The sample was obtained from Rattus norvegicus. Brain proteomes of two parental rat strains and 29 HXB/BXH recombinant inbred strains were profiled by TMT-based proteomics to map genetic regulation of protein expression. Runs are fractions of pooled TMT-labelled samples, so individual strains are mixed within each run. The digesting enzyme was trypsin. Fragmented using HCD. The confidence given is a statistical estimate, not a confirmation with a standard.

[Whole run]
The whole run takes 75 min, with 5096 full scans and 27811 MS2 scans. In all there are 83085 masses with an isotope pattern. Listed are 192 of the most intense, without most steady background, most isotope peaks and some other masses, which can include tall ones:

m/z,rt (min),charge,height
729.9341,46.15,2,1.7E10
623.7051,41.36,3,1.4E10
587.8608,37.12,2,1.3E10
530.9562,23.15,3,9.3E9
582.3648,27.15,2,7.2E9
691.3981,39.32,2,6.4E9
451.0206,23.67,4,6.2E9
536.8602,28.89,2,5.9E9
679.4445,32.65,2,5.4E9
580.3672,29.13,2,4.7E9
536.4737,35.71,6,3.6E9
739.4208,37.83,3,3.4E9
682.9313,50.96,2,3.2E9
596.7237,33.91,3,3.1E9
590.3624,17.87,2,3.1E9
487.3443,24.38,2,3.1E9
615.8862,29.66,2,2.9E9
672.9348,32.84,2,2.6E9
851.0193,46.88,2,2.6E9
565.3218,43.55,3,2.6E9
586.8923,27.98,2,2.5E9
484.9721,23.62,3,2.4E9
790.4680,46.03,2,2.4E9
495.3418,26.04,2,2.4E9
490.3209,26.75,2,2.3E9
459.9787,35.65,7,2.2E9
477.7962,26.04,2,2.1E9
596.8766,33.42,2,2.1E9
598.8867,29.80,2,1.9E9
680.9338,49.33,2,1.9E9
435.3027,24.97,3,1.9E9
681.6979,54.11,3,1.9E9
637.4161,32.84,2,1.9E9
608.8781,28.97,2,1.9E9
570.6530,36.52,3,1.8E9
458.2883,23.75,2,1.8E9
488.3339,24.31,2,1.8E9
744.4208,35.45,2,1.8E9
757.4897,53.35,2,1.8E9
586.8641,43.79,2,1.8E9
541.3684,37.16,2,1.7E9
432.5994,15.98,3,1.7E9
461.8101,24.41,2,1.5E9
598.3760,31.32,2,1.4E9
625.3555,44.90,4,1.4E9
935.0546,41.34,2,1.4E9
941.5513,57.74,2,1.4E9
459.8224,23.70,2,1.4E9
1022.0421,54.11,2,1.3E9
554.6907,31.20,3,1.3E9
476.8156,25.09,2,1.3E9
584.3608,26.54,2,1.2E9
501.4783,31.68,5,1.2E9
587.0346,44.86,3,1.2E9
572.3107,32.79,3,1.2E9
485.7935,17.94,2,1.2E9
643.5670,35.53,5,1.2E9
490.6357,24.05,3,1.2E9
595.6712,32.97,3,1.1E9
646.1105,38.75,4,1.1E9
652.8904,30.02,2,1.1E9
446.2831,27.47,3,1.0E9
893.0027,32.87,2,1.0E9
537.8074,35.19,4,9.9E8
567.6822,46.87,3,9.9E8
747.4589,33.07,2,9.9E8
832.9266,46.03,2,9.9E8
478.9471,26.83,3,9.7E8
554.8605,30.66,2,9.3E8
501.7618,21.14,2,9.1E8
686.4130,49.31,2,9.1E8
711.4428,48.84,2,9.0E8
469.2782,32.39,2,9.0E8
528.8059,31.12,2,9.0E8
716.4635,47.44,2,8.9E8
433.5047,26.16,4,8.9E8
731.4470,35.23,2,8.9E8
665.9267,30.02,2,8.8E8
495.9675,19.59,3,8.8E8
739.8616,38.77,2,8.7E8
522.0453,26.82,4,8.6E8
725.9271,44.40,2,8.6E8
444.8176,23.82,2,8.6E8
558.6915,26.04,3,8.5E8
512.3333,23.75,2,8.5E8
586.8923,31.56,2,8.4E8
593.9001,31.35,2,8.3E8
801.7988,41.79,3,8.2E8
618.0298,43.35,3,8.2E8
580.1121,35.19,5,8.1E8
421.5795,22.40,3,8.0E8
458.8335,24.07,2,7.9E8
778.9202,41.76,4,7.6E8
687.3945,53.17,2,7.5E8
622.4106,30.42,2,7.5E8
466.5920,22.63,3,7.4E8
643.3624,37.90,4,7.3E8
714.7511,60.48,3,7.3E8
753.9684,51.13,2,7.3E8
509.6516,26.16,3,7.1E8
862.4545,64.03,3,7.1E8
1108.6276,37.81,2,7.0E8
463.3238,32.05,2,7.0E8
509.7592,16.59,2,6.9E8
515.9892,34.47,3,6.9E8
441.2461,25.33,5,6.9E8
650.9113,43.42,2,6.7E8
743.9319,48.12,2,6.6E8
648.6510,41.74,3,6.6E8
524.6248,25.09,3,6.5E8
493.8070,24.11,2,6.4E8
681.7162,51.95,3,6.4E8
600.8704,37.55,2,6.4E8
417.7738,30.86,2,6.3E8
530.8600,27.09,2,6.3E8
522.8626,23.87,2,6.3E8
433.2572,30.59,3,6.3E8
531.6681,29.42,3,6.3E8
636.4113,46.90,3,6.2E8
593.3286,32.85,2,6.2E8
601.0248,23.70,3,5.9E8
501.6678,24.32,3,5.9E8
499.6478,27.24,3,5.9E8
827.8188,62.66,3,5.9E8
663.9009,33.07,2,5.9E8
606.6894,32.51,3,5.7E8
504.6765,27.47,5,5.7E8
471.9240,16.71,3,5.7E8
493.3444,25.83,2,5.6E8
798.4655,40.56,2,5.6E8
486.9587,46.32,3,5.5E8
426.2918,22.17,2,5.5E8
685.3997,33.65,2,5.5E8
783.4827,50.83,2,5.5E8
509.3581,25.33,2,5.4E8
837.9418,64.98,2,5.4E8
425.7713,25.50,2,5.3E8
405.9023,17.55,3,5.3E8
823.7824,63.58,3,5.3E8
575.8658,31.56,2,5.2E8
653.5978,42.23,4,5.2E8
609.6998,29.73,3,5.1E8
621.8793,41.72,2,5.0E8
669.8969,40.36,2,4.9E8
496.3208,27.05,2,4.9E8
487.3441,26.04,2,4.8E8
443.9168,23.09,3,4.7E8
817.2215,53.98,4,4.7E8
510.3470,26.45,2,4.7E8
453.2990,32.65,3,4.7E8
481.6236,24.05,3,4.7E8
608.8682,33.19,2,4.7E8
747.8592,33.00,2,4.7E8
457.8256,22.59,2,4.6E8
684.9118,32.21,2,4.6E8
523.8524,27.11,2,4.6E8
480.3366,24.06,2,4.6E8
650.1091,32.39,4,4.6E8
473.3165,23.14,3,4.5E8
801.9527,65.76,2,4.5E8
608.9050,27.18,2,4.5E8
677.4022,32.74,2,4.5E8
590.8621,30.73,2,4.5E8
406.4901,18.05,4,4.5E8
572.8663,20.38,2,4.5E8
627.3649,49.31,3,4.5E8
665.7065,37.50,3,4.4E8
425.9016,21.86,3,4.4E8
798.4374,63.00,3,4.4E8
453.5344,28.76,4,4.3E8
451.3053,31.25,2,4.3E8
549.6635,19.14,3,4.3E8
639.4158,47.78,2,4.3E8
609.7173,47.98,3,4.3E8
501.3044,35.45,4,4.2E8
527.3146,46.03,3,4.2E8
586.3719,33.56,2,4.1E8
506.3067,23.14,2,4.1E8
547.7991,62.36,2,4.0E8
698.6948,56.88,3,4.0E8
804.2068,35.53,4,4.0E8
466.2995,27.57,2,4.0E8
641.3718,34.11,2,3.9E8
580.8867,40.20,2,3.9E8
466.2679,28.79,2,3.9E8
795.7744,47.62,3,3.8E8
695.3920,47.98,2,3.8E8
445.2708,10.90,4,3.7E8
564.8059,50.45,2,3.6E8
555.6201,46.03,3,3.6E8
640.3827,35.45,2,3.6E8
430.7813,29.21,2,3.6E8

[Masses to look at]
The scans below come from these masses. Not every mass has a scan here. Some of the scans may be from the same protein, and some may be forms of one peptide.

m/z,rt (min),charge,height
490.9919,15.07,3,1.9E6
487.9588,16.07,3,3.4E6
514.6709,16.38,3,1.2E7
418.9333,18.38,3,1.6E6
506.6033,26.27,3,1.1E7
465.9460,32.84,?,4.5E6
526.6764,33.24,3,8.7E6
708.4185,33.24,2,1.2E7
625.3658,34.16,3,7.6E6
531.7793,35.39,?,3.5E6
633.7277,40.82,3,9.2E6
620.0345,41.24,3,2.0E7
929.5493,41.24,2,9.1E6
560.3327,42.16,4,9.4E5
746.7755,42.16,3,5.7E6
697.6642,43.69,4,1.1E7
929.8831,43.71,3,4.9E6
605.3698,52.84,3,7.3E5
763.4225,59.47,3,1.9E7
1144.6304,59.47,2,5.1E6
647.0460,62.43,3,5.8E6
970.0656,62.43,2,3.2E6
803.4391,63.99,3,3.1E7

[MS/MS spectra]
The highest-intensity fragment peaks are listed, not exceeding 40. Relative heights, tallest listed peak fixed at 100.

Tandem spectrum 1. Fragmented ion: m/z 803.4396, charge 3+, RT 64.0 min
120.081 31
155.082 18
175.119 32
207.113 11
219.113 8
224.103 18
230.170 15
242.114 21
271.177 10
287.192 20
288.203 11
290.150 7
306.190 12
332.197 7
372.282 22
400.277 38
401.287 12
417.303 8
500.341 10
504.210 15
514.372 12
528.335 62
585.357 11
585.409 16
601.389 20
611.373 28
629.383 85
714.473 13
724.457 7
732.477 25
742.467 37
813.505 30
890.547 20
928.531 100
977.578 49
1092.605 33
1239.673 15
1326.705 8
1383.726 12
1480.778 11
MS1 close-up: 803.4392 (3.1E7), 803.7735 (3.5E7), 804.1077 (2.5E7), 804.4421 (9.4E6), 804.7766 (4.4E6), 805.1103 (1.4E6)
ID: (+229.16)-GIQTLADPGSFDSSAFALLLR (99%)
From: COMM domain-containing protein 3 (Commd3, Q6P9U3)
Marked peaks: [(928.531, "b7"), (629.383, "b4"), (528.335, "b3"), (977.578, "y9"), (400.277, "b2"), (742.467, "b5"), (1092.605, "y10"), (175.119, "y1"), (120.081, "immonium F"), (813.505, "b6"), (611.373, "b4-H2O"), (732.477, "y6"), (372.282, "a2"), (242.114, "internal PGS"), (890.547, "y8"), (601.389, "a4"), (287.192, "b1"), (224.103, "internal PGS-H2O"), (155.082, "internal PG"), (585.409, "y5"), (504.210, "internal PGSFD"), (1239.673, "y11"), (230.170, "whole tag"), (714.473, "a5"), (401.287, "y3"), (1383.726, "y13"), (514.372, "y4"), (288.203, "y2"), (1480.778, "y14"), (500.341, "a3"), (271.177, "y2-NH3"), (1326.705, "y12"), (219.113, "internal AF"), (332.197, "internal FAL"), (290.150, "internal AFA"), (724.457, "b5-H2O")]

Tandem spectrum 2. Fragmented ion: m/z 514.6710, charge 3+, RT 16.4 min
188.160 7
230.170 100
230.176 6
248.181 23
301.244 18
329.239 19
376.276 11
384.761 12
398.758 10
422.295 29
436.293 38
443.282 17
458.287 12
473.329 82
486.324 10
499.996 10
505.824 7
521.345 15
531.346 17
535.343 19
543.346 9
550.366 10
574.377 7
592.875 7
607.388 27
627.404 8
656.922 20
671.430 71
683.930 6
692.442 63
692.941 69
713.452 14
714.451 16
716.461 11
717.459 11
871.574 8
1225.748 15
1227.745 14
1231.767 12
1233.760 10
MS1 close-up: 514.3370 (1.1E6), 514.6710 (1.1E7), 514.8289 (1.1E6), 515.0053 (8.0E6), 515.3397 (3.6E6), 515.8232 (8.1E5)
ID: (+229.16)-VNAK(+229.16)PTPK(+229.16) (99%)
From: BTB/POZ domain-containing protein 8 (Btbd8, D4A0X3)
Marked peaks: [(230.170, "whole tag"), (473.329, "y2"), (671.430, "y4"), (436.293, "b4 2+"), (607.388, "y7 2+"), (535.343, "b6 2+"), (329.239, "b1"), (301.244, "a1"), (443.282, "b2"), (376.276, "y1"), (486.324, "a3"), (550.366, "y6 2+"), (543.346, "internal NAK(+229.16)"), (627.404, "internal AK(+229.16)PT"), (871.574, "b4"), (574.377, "y3")]

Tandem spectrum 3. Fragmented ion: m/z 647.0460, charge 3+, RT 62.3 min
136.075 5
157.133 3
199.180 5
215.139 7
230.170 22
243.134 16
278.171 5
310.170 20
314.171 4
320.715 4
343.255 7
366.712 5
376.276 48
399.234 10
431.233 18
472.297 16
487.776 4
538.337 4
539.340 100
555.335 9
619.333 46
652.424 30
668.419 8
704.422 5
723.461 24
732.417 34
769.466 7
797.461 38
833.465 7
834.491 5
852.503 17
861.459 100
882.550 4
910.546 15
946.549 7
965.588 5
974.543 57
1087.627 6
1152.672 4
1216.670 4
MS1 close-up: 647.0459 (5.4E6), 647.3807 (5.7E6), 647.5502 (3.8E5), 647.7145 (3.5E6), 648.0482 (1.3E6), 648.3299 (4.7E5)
ID: (+229.16)-LEM(+15.99)LEIIEAIYK(+229.16) (99%)
From: Hippocalcin-like protein 4 (Hpcal4, P35332)
Marked peaks: [(861.459, "b5"), (539.340, "y2"), (974.543, "b6"), (376.276, "y1"), (619.333, "b3"), (797.461, "b5-CH4SO"), (732.417, "b4"), (652.424, "y3"), (723.461, "y4"), (230.170, "whole tag"), (852.503, "y5"), (472.297, "b2"), (243.134, "internal LE"), (910.546, "b6-CH4SO"), (555.335, "b3-CH4SO"), (668.419, "b4-CH4SO"), (833.465, "a5"), (343.255, "b1"), (946.549, "a6"), (215.139, "internal LE-CO"), (1087.627, "b7"), (704.422, "a4"), (965.588, "y6"), (136.075, "immonium Y"), (834.491, "y5-H2O"), (314.171, "internal IEA"), (1216.670, "b8"), (1152.672, "b8-CH4SO")]

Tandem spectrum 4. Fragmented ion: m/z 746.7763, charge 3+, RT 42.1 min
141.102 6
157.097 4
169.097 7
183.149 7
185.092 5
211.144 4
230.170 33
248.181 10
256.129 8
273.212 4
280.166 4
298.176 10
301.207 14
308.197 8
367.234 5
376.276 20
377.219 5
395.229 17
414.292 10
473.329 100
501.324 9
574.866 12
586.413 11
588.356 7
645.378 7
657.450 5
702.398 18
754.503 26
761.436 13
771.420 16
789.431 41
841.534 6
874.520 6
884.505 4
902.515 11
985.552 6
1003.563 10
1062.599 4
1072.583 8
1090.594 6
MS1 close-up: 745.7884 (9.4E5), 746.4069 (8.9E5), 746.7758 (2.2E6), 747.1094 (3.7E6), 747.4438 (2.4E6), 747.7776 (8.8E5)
ID: (+229.16)-ALSSGGSITSPPLSPALPK(+229.16) (99%)
From: GRB10 interacting GYF protein 2 (Gigyf2, A0A096MKC0)
Marked peaks: [(473.329, "y2"), (789.431, "b7"), (230.170, "whole tag"), (754.503, "y5"), (376.276, "y1"), (702.398, "b6"), (395.229, "internal SPPL"), (771.420, "b7-H2O"), (301.207, "b1"), (761.436, "a7"), (574.866, "y9 2+"), (586.413, "y3"), (902.515, "b8"), (414.292, "b2"), (1003.563, "b9"), (298.176, "internal PLS"), (501.324, "b3"), (308.197, "internal PPL"), (1072.583, "b10-H2O"), (256.129, "internal SPA"), (183.149, "internal PL-CO"), (169.097, "internal PA"), (588.356, "b4"), (645.378, "b5"), (841.534, "y6"), (985.552, "b9-H2O"), (1090.594, "b10"), (141.102, "internal PA-CO"), (874.520, "a8"), (185.092, "internal SP"), (657.450, "y4"), (211.144, "internal PL"), (884.505, "b8-H2O"), (157.097, "internal SP-CO"), (273.212, "a1"), (1062.599, "a10"), (280.166, "internal PLS-H2O")]

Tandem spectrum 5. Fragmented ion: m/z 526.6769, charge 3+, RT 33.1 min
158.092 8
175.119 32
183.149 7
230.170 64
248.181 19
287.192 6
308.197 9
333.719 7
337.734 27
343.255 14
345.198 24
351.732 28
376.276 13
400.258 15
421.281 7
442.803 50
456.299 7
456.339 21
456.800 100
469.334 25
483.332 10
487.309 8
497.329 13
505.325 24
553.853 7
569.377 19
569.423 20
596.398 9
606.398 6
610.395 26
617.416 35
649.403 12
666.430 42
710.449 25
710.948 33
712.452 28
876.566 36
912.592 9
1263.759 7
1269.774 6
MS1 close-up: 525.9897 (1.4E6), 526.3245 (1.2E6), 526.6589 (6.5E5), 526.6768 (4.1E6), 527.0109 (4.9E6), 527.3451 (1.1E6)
ID: (+229.16)-DK(+229.16)PLPPLLAR (99%)
From: Chromodomain-helicase-DNA-binding protein 4 (Chd4, E9PU01)
Marked peaks: [(456.800, "b4 2+"), (230.170, "whole tag"), (666.430, "y6"), (876.566, "y8"), (617.416, "y9 2+"), (175.119, "y1"), (351.732, "b2 2+"), (610.395, "b7 2+"), (505.325, "b5 2+"), (345.198, "b1"), (569.377, "y5"), (400.258, "b3 2+"), (649.403, "y6-NH3"), (912.592, "b4"), (308.197, "internal PLP"), (158.092, "y1-NH3"), (553.853, "b6 2+"), (333.719, "y6 2+"), (421.281, "internal LPPL")]

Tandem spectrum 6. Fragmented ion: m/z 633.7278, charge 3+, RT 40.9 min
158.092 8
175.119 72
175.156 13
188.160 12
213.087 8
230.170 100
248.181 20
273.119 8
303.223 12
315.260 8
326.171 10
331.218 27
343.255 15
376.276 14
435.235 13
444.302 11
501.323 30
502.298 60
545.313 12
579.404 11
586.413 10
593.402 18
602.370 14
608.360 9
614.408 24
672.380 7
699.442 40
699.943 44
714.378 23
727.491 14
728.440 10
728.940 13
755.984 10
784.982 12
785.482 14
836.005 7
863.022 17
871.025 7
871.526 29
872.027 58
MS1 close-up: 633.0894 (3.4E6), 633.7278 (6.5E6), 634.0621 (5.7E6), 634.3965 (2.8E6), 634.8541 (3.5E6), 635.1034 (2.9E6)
ID: (+229.16)-TIGILTK(+229.16)PDLVDR (99%)
From: Interferon-induced GTP-binding protein Mx2 (Mx2, P18589) (or a close relative)
Marked peaks: [(230.170, "whole tag"), (175.119, "y1"), (502.298, "y4"), (699.943, "b9 2+ isotope"), (699.442, "b9 2+"), (501.323, "b3"), (331.218, "b1"), (614.408, "b4"), (714.378, "y6"), (593.402, "b7 2+"), (727.491, "b5"), (785.482, "y12 2+ isotope"), (728.940, "y11 2+ isotope"), (784.982, "y12 2+"), (303.223, "a1"), (444.302, "b2"), (326.171, "internal PDL"), (586.413, "a4"), (755.984, "b10 2+"), (728.440, "y11 2+"), (273.119, "y2-NH3"), (158.092, "y1-NH3"), (213.087, "internal PD")]

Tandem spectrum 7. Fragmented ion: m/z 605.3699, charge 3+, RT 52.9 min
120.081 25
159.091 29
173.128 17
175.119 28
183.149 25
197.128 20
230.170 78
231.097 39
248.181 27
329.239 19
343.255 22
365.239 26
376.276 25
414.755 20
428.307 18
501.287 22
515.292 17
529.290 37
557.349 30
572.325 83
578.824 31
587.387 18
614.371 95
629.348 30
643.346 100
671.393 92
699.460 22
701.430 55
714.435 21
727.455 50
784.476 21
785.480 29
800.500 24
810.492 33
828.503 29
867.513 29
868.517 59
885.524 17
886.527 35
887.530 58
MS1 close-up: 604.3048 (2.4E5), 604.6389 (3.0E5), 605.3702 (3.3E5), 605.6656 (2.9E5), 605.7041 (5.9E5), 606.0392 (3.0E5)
ID: (+229.16)-VVEGITVSVNSIVIR (99%)
From: Similar to CG31653-PA, isoform CRA_a (Bltp3b, A6IFS5)
Marked peaks: [(614.371, "b4"), (230.170, "whole tag"), (887.530, "y8"), (701.430, "y6"), (727.455, "b5"), (810.492, "b6-H2O"), (557.349, "b3"), (828.503, "b6"), (175.119, "y1"), (800.500, "y7"), (699.460, "a5"), (329.239, "b1"), (428.307, "b2"), (587.387, "y5")]

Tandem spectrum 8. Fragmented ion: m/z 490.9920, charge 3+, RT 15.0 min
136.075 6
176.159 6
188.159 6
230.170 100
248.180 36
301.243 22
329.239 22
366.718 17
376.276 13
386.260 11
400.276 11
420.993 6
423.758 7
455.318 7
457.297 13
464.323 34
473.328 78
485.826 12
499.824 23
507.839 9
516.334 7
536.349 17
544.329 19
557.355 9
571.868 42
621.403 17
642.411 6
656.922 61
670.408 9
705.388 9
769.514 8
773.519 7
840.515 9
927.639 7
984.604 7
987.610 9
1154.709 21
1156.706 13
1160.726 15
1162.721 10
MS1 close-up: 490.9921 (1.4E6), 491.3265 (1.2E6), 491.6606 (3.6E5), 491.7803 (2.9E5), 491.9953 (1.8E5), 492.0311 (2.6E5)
ID: (+229.16)-VAGSPK(+229.16)PK(+229.16) (99%)
From: Palladin (Palld, P0C5E3)
Marked peaks: [(230.170, "whole tag"), (473.328, "y2"), (571.868, "y7 2+"), (464.323, "y4 2+"), (499.824, "b6 2+"), (301.243, "a1"), (329.239, "b1"), (544.329, "b4"), (536.349, "y6 2+"), (376.276, "y1"), (457.297, "b3"), (400.276, "b2"), (507.839, "y5 2+"), (516.334, "a4"), (455.318, "y2-H2O"), (927.639, "y4")]

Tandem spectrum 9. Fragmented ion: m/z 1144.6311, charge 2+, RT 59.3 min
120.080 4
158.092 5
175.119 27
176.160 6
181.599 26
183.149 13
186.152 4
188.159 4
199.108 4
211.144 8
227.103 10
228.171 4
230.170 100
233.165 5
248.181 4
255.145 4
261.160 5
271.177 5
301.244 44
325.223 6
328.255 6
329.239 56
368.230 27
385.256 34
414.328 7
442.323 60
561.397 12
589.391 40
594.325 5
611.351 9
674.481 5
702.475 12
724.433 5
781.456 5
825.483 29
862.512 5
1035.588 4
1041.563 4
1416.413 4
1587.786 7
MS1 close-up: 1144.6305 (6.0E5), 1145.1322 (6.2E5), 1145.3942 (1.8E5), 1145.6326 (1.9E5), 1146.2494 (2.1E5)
ID: (+229.16)-VLFIC(+57.02)TANVTDTIPEPLR (99%)
From: Lon protease homolog, mitochondrial (Lonp1, Q924S5)
Marked peaks: [(230.170, "whole tag"), (442.323, "b2"), (329.239, "b1"), (301.244, "a1"), (589.391, "b3"), (385.256, "y3"), (825.483, "y7"), (368.230, "y3-NH3"), (175.119, "y1"), (183.149, "internal IP-CO"), (561.397, "a3"), (702.475, "b4"), (227.103, "internal PE"), (611.351, "y5"), (211.144, "internal IP"), (414.328, "a2"), (594.325, "y5-NH3"), (271.177, "y2-NH3"), (233.165, "internal LF-CO"), (724.433, "y6"), (158.092, "y1-NH3"), (862.512, "b5"), (261.160, "internal LF"), (674.481, "a4"), (199.108, "internal PE-CO"), (120.080, "immonium F"), (1041.563, "y9")]

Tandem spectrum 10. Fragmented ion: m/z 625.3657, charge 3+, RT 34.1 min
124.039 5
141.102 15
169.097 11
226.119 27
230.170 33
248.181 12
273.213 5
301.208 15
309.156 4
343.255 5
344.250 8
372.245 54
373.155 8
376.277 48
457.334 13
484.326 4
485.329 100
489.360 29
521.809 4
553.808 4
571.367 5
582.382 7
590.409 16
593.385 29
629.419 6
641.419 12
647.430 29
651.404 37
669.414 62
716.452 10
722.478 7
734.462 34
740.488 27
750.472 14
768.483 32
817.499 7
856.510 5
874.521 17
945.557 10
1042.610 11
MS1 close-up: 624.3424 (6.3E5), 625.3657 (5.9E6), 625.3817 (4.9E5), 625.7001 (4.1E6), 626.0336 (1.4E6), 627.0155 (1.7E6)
ID: (+229.16)-AALPSVPAGM(+15.99)SGTLK(+229.16) (99%)
From: BTB/POZ domain-containing protein 8 (Btbd8, D4A0X3)
Marked peaks: [(485.329, "b3"), (669.414, "b5"), (372.245, "b2"), (376.277, "y1"), (651.404, "b5-H2O"), (734.462, "y5"), (230.170, "whole tag"), (768.483, "b6"), (489.360, "y2"), (647.430, "y4"), (226.119, "internal PAG"), (740.488, "a6"), (874.521, "y7-CH4SO"), (590.409, "y3"), (301.208, "b1"), (141.102, "internal PA-CO"), (750.472, "b6-H2O"), (457.334, "a3"), (641.419, "a5"), (169.097, "internal PA"), (1042.610, "y9-CH4SO"), (716.452, "y5-H2O"), (945.557, "y8-CH4SO"), (373.155, "internal PAGM(+15.99)"), (344.250, "a2"), (582.382, "b4"), (817.499, "y6-CH4SO"), (629.419, "y4-H2O"), (273.213, "a1"), (553.808, "y9 2+"), (521.809, "y9-CH4SO 2+")]

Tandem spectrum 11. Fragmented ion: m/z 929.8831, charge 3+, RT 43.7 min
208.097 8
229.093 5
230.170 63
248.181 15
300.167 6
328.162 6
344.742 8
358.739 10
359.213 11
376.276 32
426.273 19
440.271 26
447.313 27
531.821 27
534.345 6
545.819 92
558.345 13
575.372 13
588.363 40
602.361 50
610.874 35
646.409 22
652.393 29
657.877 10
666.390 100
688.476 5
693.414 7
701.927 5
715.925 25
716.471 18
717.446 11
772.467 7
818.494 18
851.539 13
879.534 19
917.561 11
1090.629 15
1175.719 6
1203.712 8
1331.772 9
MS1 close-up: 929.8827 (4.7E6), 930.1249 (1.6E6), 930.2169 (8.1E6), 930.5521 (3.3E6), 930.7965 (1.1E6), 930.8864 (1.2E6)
ID: (+229.16)-EK(+229.16)YPNLQVIGGNVVTAAQAK(+229.16) (99%)
From: Inosine-5'-monophosphate dehydrogenase 2 (Impdh2, E9PU28)
Marked peaks: [(666.390, "b7 2+"), (545.819, "b5 2+"), (230.170, "whole tag"), (602.361, "b6 2+"), (376.276, "y1"), (447.313, "y2"), (440.271, "b3 2+"), (715.925, "b8 2+"), (646.409, "y4"), (879.534, "b3"), (818.494, "y6"), (716.471, "b2"), (1090.629, "b5"), (575.372, "y3"), (851.539, "a3"), (558.345, "y3-NH3"), (359.213, "b1"), (717.446, "y5"), (917.561, "y7"), (657.877, "b7-NH3 2+"), (358.739, "b2 2+"), (1331.772, "b7"), (1203.712, "b6"), (772.467, "b9 2+"), (1175.719, "a6"), (328.162, "internal GGNV"), (688.476, "a2"), (229.093, "internal GGN")]

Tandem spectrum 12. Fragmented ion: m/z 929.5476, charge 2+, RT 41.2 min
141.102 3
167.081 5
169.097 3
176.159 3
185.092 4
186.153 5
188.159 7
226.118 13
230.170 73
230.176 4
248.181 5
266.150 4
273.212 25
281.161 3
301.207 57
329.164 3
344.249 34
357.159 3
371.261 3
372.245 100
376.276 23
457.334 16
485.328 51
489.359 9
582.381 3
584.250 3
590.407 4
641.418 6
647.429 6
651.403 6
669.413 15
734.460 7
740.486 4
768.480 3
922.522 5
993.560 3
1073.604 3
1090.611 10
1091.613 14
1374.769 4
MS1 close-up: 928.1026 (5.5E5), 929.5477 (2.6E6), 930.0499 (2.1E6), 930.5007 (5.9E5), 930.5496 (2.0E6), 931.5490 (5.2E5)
Relative to scan 10, this peptide measures about 15.99 Da lighter. Recurring here: that scan's b4, b5, b6, y1, y2, y3, y4 and y5.
ID: (+229.16)-AALPSVPAGMSGTLK(+229.16) (99%)
From: BTB/POZ domain-containing protein 8 (Btbd8, D4A0X3)
Marked peaks: [(372.245, "b2"), (230.170, "whole tag"), (301.207, "b1"), (485.328, "b3"), (344.249, "a2"), (273.212, "a1"), (376.276, "y1"), (457.334, "a3"), (669.413, "b5"), (226.118, "internal PAG"), (1090.611, "y9"), (489.359, "y2"), (734.460, "y5"), (647.429, "y4"), (651.403, "b5-H2O"), (641.418, "a5"), (922.522, "y7"), (167.081, "internal PS-H2O"), (740.486, "a6"), (185.092, "internal PS"), (590.407, "y3"), (357.159, "internal PAGM"), (141.102, "internal PA-CO"), (169.097, "internal PA"), (582.381, "b4"), (768.480, "b6"), (993.560, "y8")]

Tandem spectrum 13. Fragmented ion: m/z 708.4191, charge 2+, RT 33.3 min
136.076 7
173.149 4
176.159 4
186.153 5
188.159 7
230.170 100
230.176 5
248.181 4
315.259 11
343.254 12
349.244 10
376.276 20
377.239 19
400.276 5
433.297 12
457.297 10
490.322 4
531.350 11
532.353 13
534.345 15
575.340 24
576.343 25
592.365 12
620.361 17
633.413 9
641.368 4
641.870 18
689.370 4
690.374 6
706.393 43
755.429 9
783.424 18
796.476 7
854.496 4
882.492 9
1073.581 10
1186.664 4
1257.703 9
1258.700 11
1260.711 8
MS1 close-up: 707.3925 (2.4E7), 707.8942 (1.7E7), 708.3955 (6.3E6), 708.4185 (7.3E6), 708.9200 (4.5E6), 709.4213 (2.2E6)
ID: (+229.16)-LGGYYVTGK(+229.16) (99%)
From: Cytochrome c oxidase assembly factor 7 (Coa7, A6JYU7)
Marked peaks: [(230.170, "whole tag"), (376.276, "y1"), (783.424, "b5"), (620.361, "b4"), (534.345, "y3"), (433.297, "y2"), (592.365, "a4"), (343.254, "b1"), (315.259, "a1"), (1073.581, "y8"), (457.297, "b3"), (882.492, "b6"), (633.413, "y4"), (755.429, "a5"), (136.076, "immonium Y"), (796.476, "y5"), (400.276, "b2"), (854.496, "a6")]

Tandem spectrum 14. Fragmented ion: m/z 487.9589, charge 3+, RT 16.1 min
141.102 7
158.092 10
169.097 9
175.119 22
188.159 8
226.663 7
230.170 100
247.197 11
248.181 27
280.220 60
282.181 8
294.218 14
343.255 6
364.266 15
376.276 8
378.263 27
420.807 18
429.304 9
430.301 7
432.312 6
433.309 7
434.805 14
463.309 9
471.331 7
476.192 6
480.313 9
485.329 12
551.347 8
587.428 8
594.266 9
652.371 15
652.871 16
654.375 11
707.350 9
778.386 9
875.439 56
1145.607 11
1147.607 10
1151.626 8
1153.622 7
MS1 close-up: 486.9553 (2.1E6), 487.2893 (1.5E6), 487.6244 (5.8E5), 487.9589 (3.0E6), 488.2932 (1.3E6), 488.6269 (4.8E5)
ID: (+229.16)-K(+229.16)PALTC(+57.02)GTR (99%)
From: Beta-Ala-His dipeptidase (Cndp1, Q66HG3)
Marked peaks: [(230.170, "whole tag"), (875.439, "y8"), (378.263, "b3 2+"), (175.119, "y1"), (294.218, "b1 2+"), (434.805, "b4 2+"), (485.329, "b5 2+"), (158.092, "y1-NH3"), (707.350, "y6"), (778.386, "y7"), (594.266, "y5"), (587.428, "b1"), (282.181, "internal PAL"), (476.192, "y4-NH3")]

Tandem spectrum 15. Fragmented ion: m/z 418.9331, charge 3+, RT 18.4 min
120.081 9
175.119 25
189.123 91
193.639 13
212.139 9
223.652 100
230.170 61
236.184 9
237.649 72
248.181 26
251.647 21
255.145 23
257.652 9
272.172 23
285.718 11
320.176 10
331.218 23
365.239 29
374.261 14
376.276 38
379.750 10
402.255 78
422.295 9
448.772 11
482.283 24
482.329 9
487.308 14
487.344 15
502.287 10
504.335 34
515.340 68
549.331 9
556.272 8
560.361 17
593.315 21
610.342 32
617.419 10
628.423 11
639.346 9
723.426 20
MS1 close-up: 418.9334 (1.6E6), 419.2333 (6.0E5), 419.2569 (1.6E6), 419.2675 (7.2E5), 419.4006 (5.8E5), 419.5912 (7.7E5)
ID: (+229.16)-TALLQARPR (99%)
From: Sideroflexin-5 (Sfxn5, Q8CFD0)
Marked peaks: [(402.255, "b2"), (515.340, "b3"), (230.170, "whole tag"), (610.342, "y5-NH3"), (175.119, "y1"), (482.283, "y4-NH3"), (255.145, "y2-NH3"), (272.172, "y2"), (331.218, "b1"), (723.426, "y6-NH3"), (487.344, "a3"), (374.261, "a2"), (628.423, "b4")]

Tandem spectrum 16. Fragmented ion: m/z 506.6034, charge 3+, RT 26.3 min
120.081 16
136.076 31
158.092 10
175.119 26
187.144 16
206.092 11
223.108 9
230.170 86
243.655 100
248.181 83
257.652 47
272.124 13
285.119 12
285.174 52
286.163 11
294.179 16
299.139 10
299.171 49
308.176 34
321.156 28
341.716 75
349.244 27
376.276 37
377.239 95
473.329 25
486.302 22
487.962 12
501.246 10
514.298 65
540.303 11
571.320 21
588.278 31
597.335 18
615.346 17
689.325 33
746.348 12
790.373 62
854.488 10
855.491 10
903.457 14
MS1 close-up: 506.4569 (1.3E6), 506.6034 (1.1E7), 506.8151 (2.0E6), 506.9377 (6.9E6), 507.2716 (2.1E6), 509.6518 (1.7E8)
ID: (+229.16)-FHTITTSYYR (99%)
From: Ras-related protein Rab-10 (Rab10, P35281)
Marked peaks: [(377.239, "b1"), (230.170, "whole tag"), (514.298, "b2"), (790.373, "y6"), (299.171, "b3-H2O 2+"), (257.652, "b2 2+"), (308.176, "b3 2+"), (689.325, "y5"), (136.076, "immonium Y"), (588.278, "y4"), (321.156, "y2-NH3"), (349.244, "a1"), (175.119, "y1"), (486.302, "a2"), (597.335, "b3-H2O"), (615.346, "b3"), (120.081, "immonium F"), (903.457, "y7"), (158.092, "y1-NH3"), (501.246, "y3")]

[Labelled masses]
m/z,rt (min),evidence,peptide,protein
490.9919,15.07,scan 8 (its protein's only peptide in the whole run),(+229.16)-VAGSPK(+229.16)PK(+229.16),Palld (rests on one peptide)
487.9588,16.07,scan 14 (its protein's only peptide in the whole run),(+229.16)-K(+229.16)PALTC(+57.02)GTR,Cndp1 (rests on one peptide)
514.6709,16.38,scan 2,(+229.16)-VNAK(+229.16)PTPK(+229.16),Btbd8
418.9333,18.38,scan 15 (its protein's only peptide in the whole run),(+229.16)-TALLQARPR,Sfxn5 (rests on one peptide)
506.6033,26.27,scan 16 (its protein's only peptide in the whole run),(+229.16)-FHTITTSYYR,Rab10 (rests on one peptide)
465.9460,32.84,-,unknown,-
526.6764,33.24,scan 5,(+229.16)-DK(+229.16)PLPPLLAR,Chd4
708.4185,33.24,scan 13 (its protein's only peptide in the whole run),(+229.16)-LGGYYVTGK(+229.16),Coa7 (rests on one peptide)
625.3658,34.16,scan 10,(+229.16)-AALPSVPAGM(+15.99)SGTLK(+229.16),Btbd8
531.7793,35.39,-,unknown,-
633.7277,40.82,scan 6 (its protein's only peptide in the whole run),(+229.16)-TIGILTK(+229.16)PDLVDR,Mx2 (or a close relative) (rests on one peptide)
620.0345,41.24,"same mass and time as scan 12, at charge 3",(+229.16)-AALPSVPAGMSGTLK(+229.16),Btbd8
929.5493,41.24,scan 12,(+229.16)-AALPSVPAGMSGTLK(+229.16),Btbd8
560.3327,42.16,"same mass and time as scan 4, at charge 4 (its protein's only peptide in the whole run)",(+229.16)-ALSSGGSITSPPLSPALPK(+229.16),Gigyf2 (rests on one peptide)
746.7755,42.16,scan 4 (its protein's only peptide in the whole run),(+229.16)-ALSSGGSITSPPLSPALPK(+229.16),Gigyf2 (rests on one peptide)
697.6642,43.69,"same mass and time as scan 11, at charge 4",(+229.16)-EK(+229.16)YPNLQVIGGNVVTAAQAK(+229.16),Impdh2
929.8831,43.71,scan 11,(+229.16)-EK(+229.16)YPNLQVIGGNVVTAAQAK(+229.16),Impdh2
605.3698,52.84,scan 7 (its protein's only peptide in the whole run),(+229.16)-VVEGITVSVNSIVIR,Bltp3b (rests on one peptide)
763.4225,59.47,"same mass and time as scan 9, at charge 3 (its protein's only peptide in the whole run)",(+229.16)-VLFIC(+57.02)TANVTDTIPEPLR,Lonp1 (rests on one peptide)
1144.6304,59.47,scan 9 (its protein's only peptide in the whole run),(+229.16)-VLFIC(+57.02)TANVTDTIPEPLR,Lonp1 (rests on one peptide)
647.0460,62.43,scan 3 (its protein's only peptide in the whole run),(+229.16)-LEM(+15.99)LEIIEAIYK(+229.16),Hpcal4 (rests on one peptide)
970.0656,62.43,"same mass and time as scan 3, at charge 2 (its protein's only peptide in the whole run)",(+229.16)-LEM(+15.99)LEIIEAIYK(+229.16),Hpcal4 (rests on one peptide)
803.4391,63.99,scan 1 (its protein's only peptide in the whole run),(+229.16)-GIQTLADPGSFDSSAFALLLR,Commd3 (rests on one peptide)

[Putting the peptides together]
- Scans 2, 10 and 12: 2 peptides of BTB/POZ domain-containing protein 8 (Btbd8, D4A0X3). These scans cover residues 896-903 and 1103-1117 of its 1749 residues.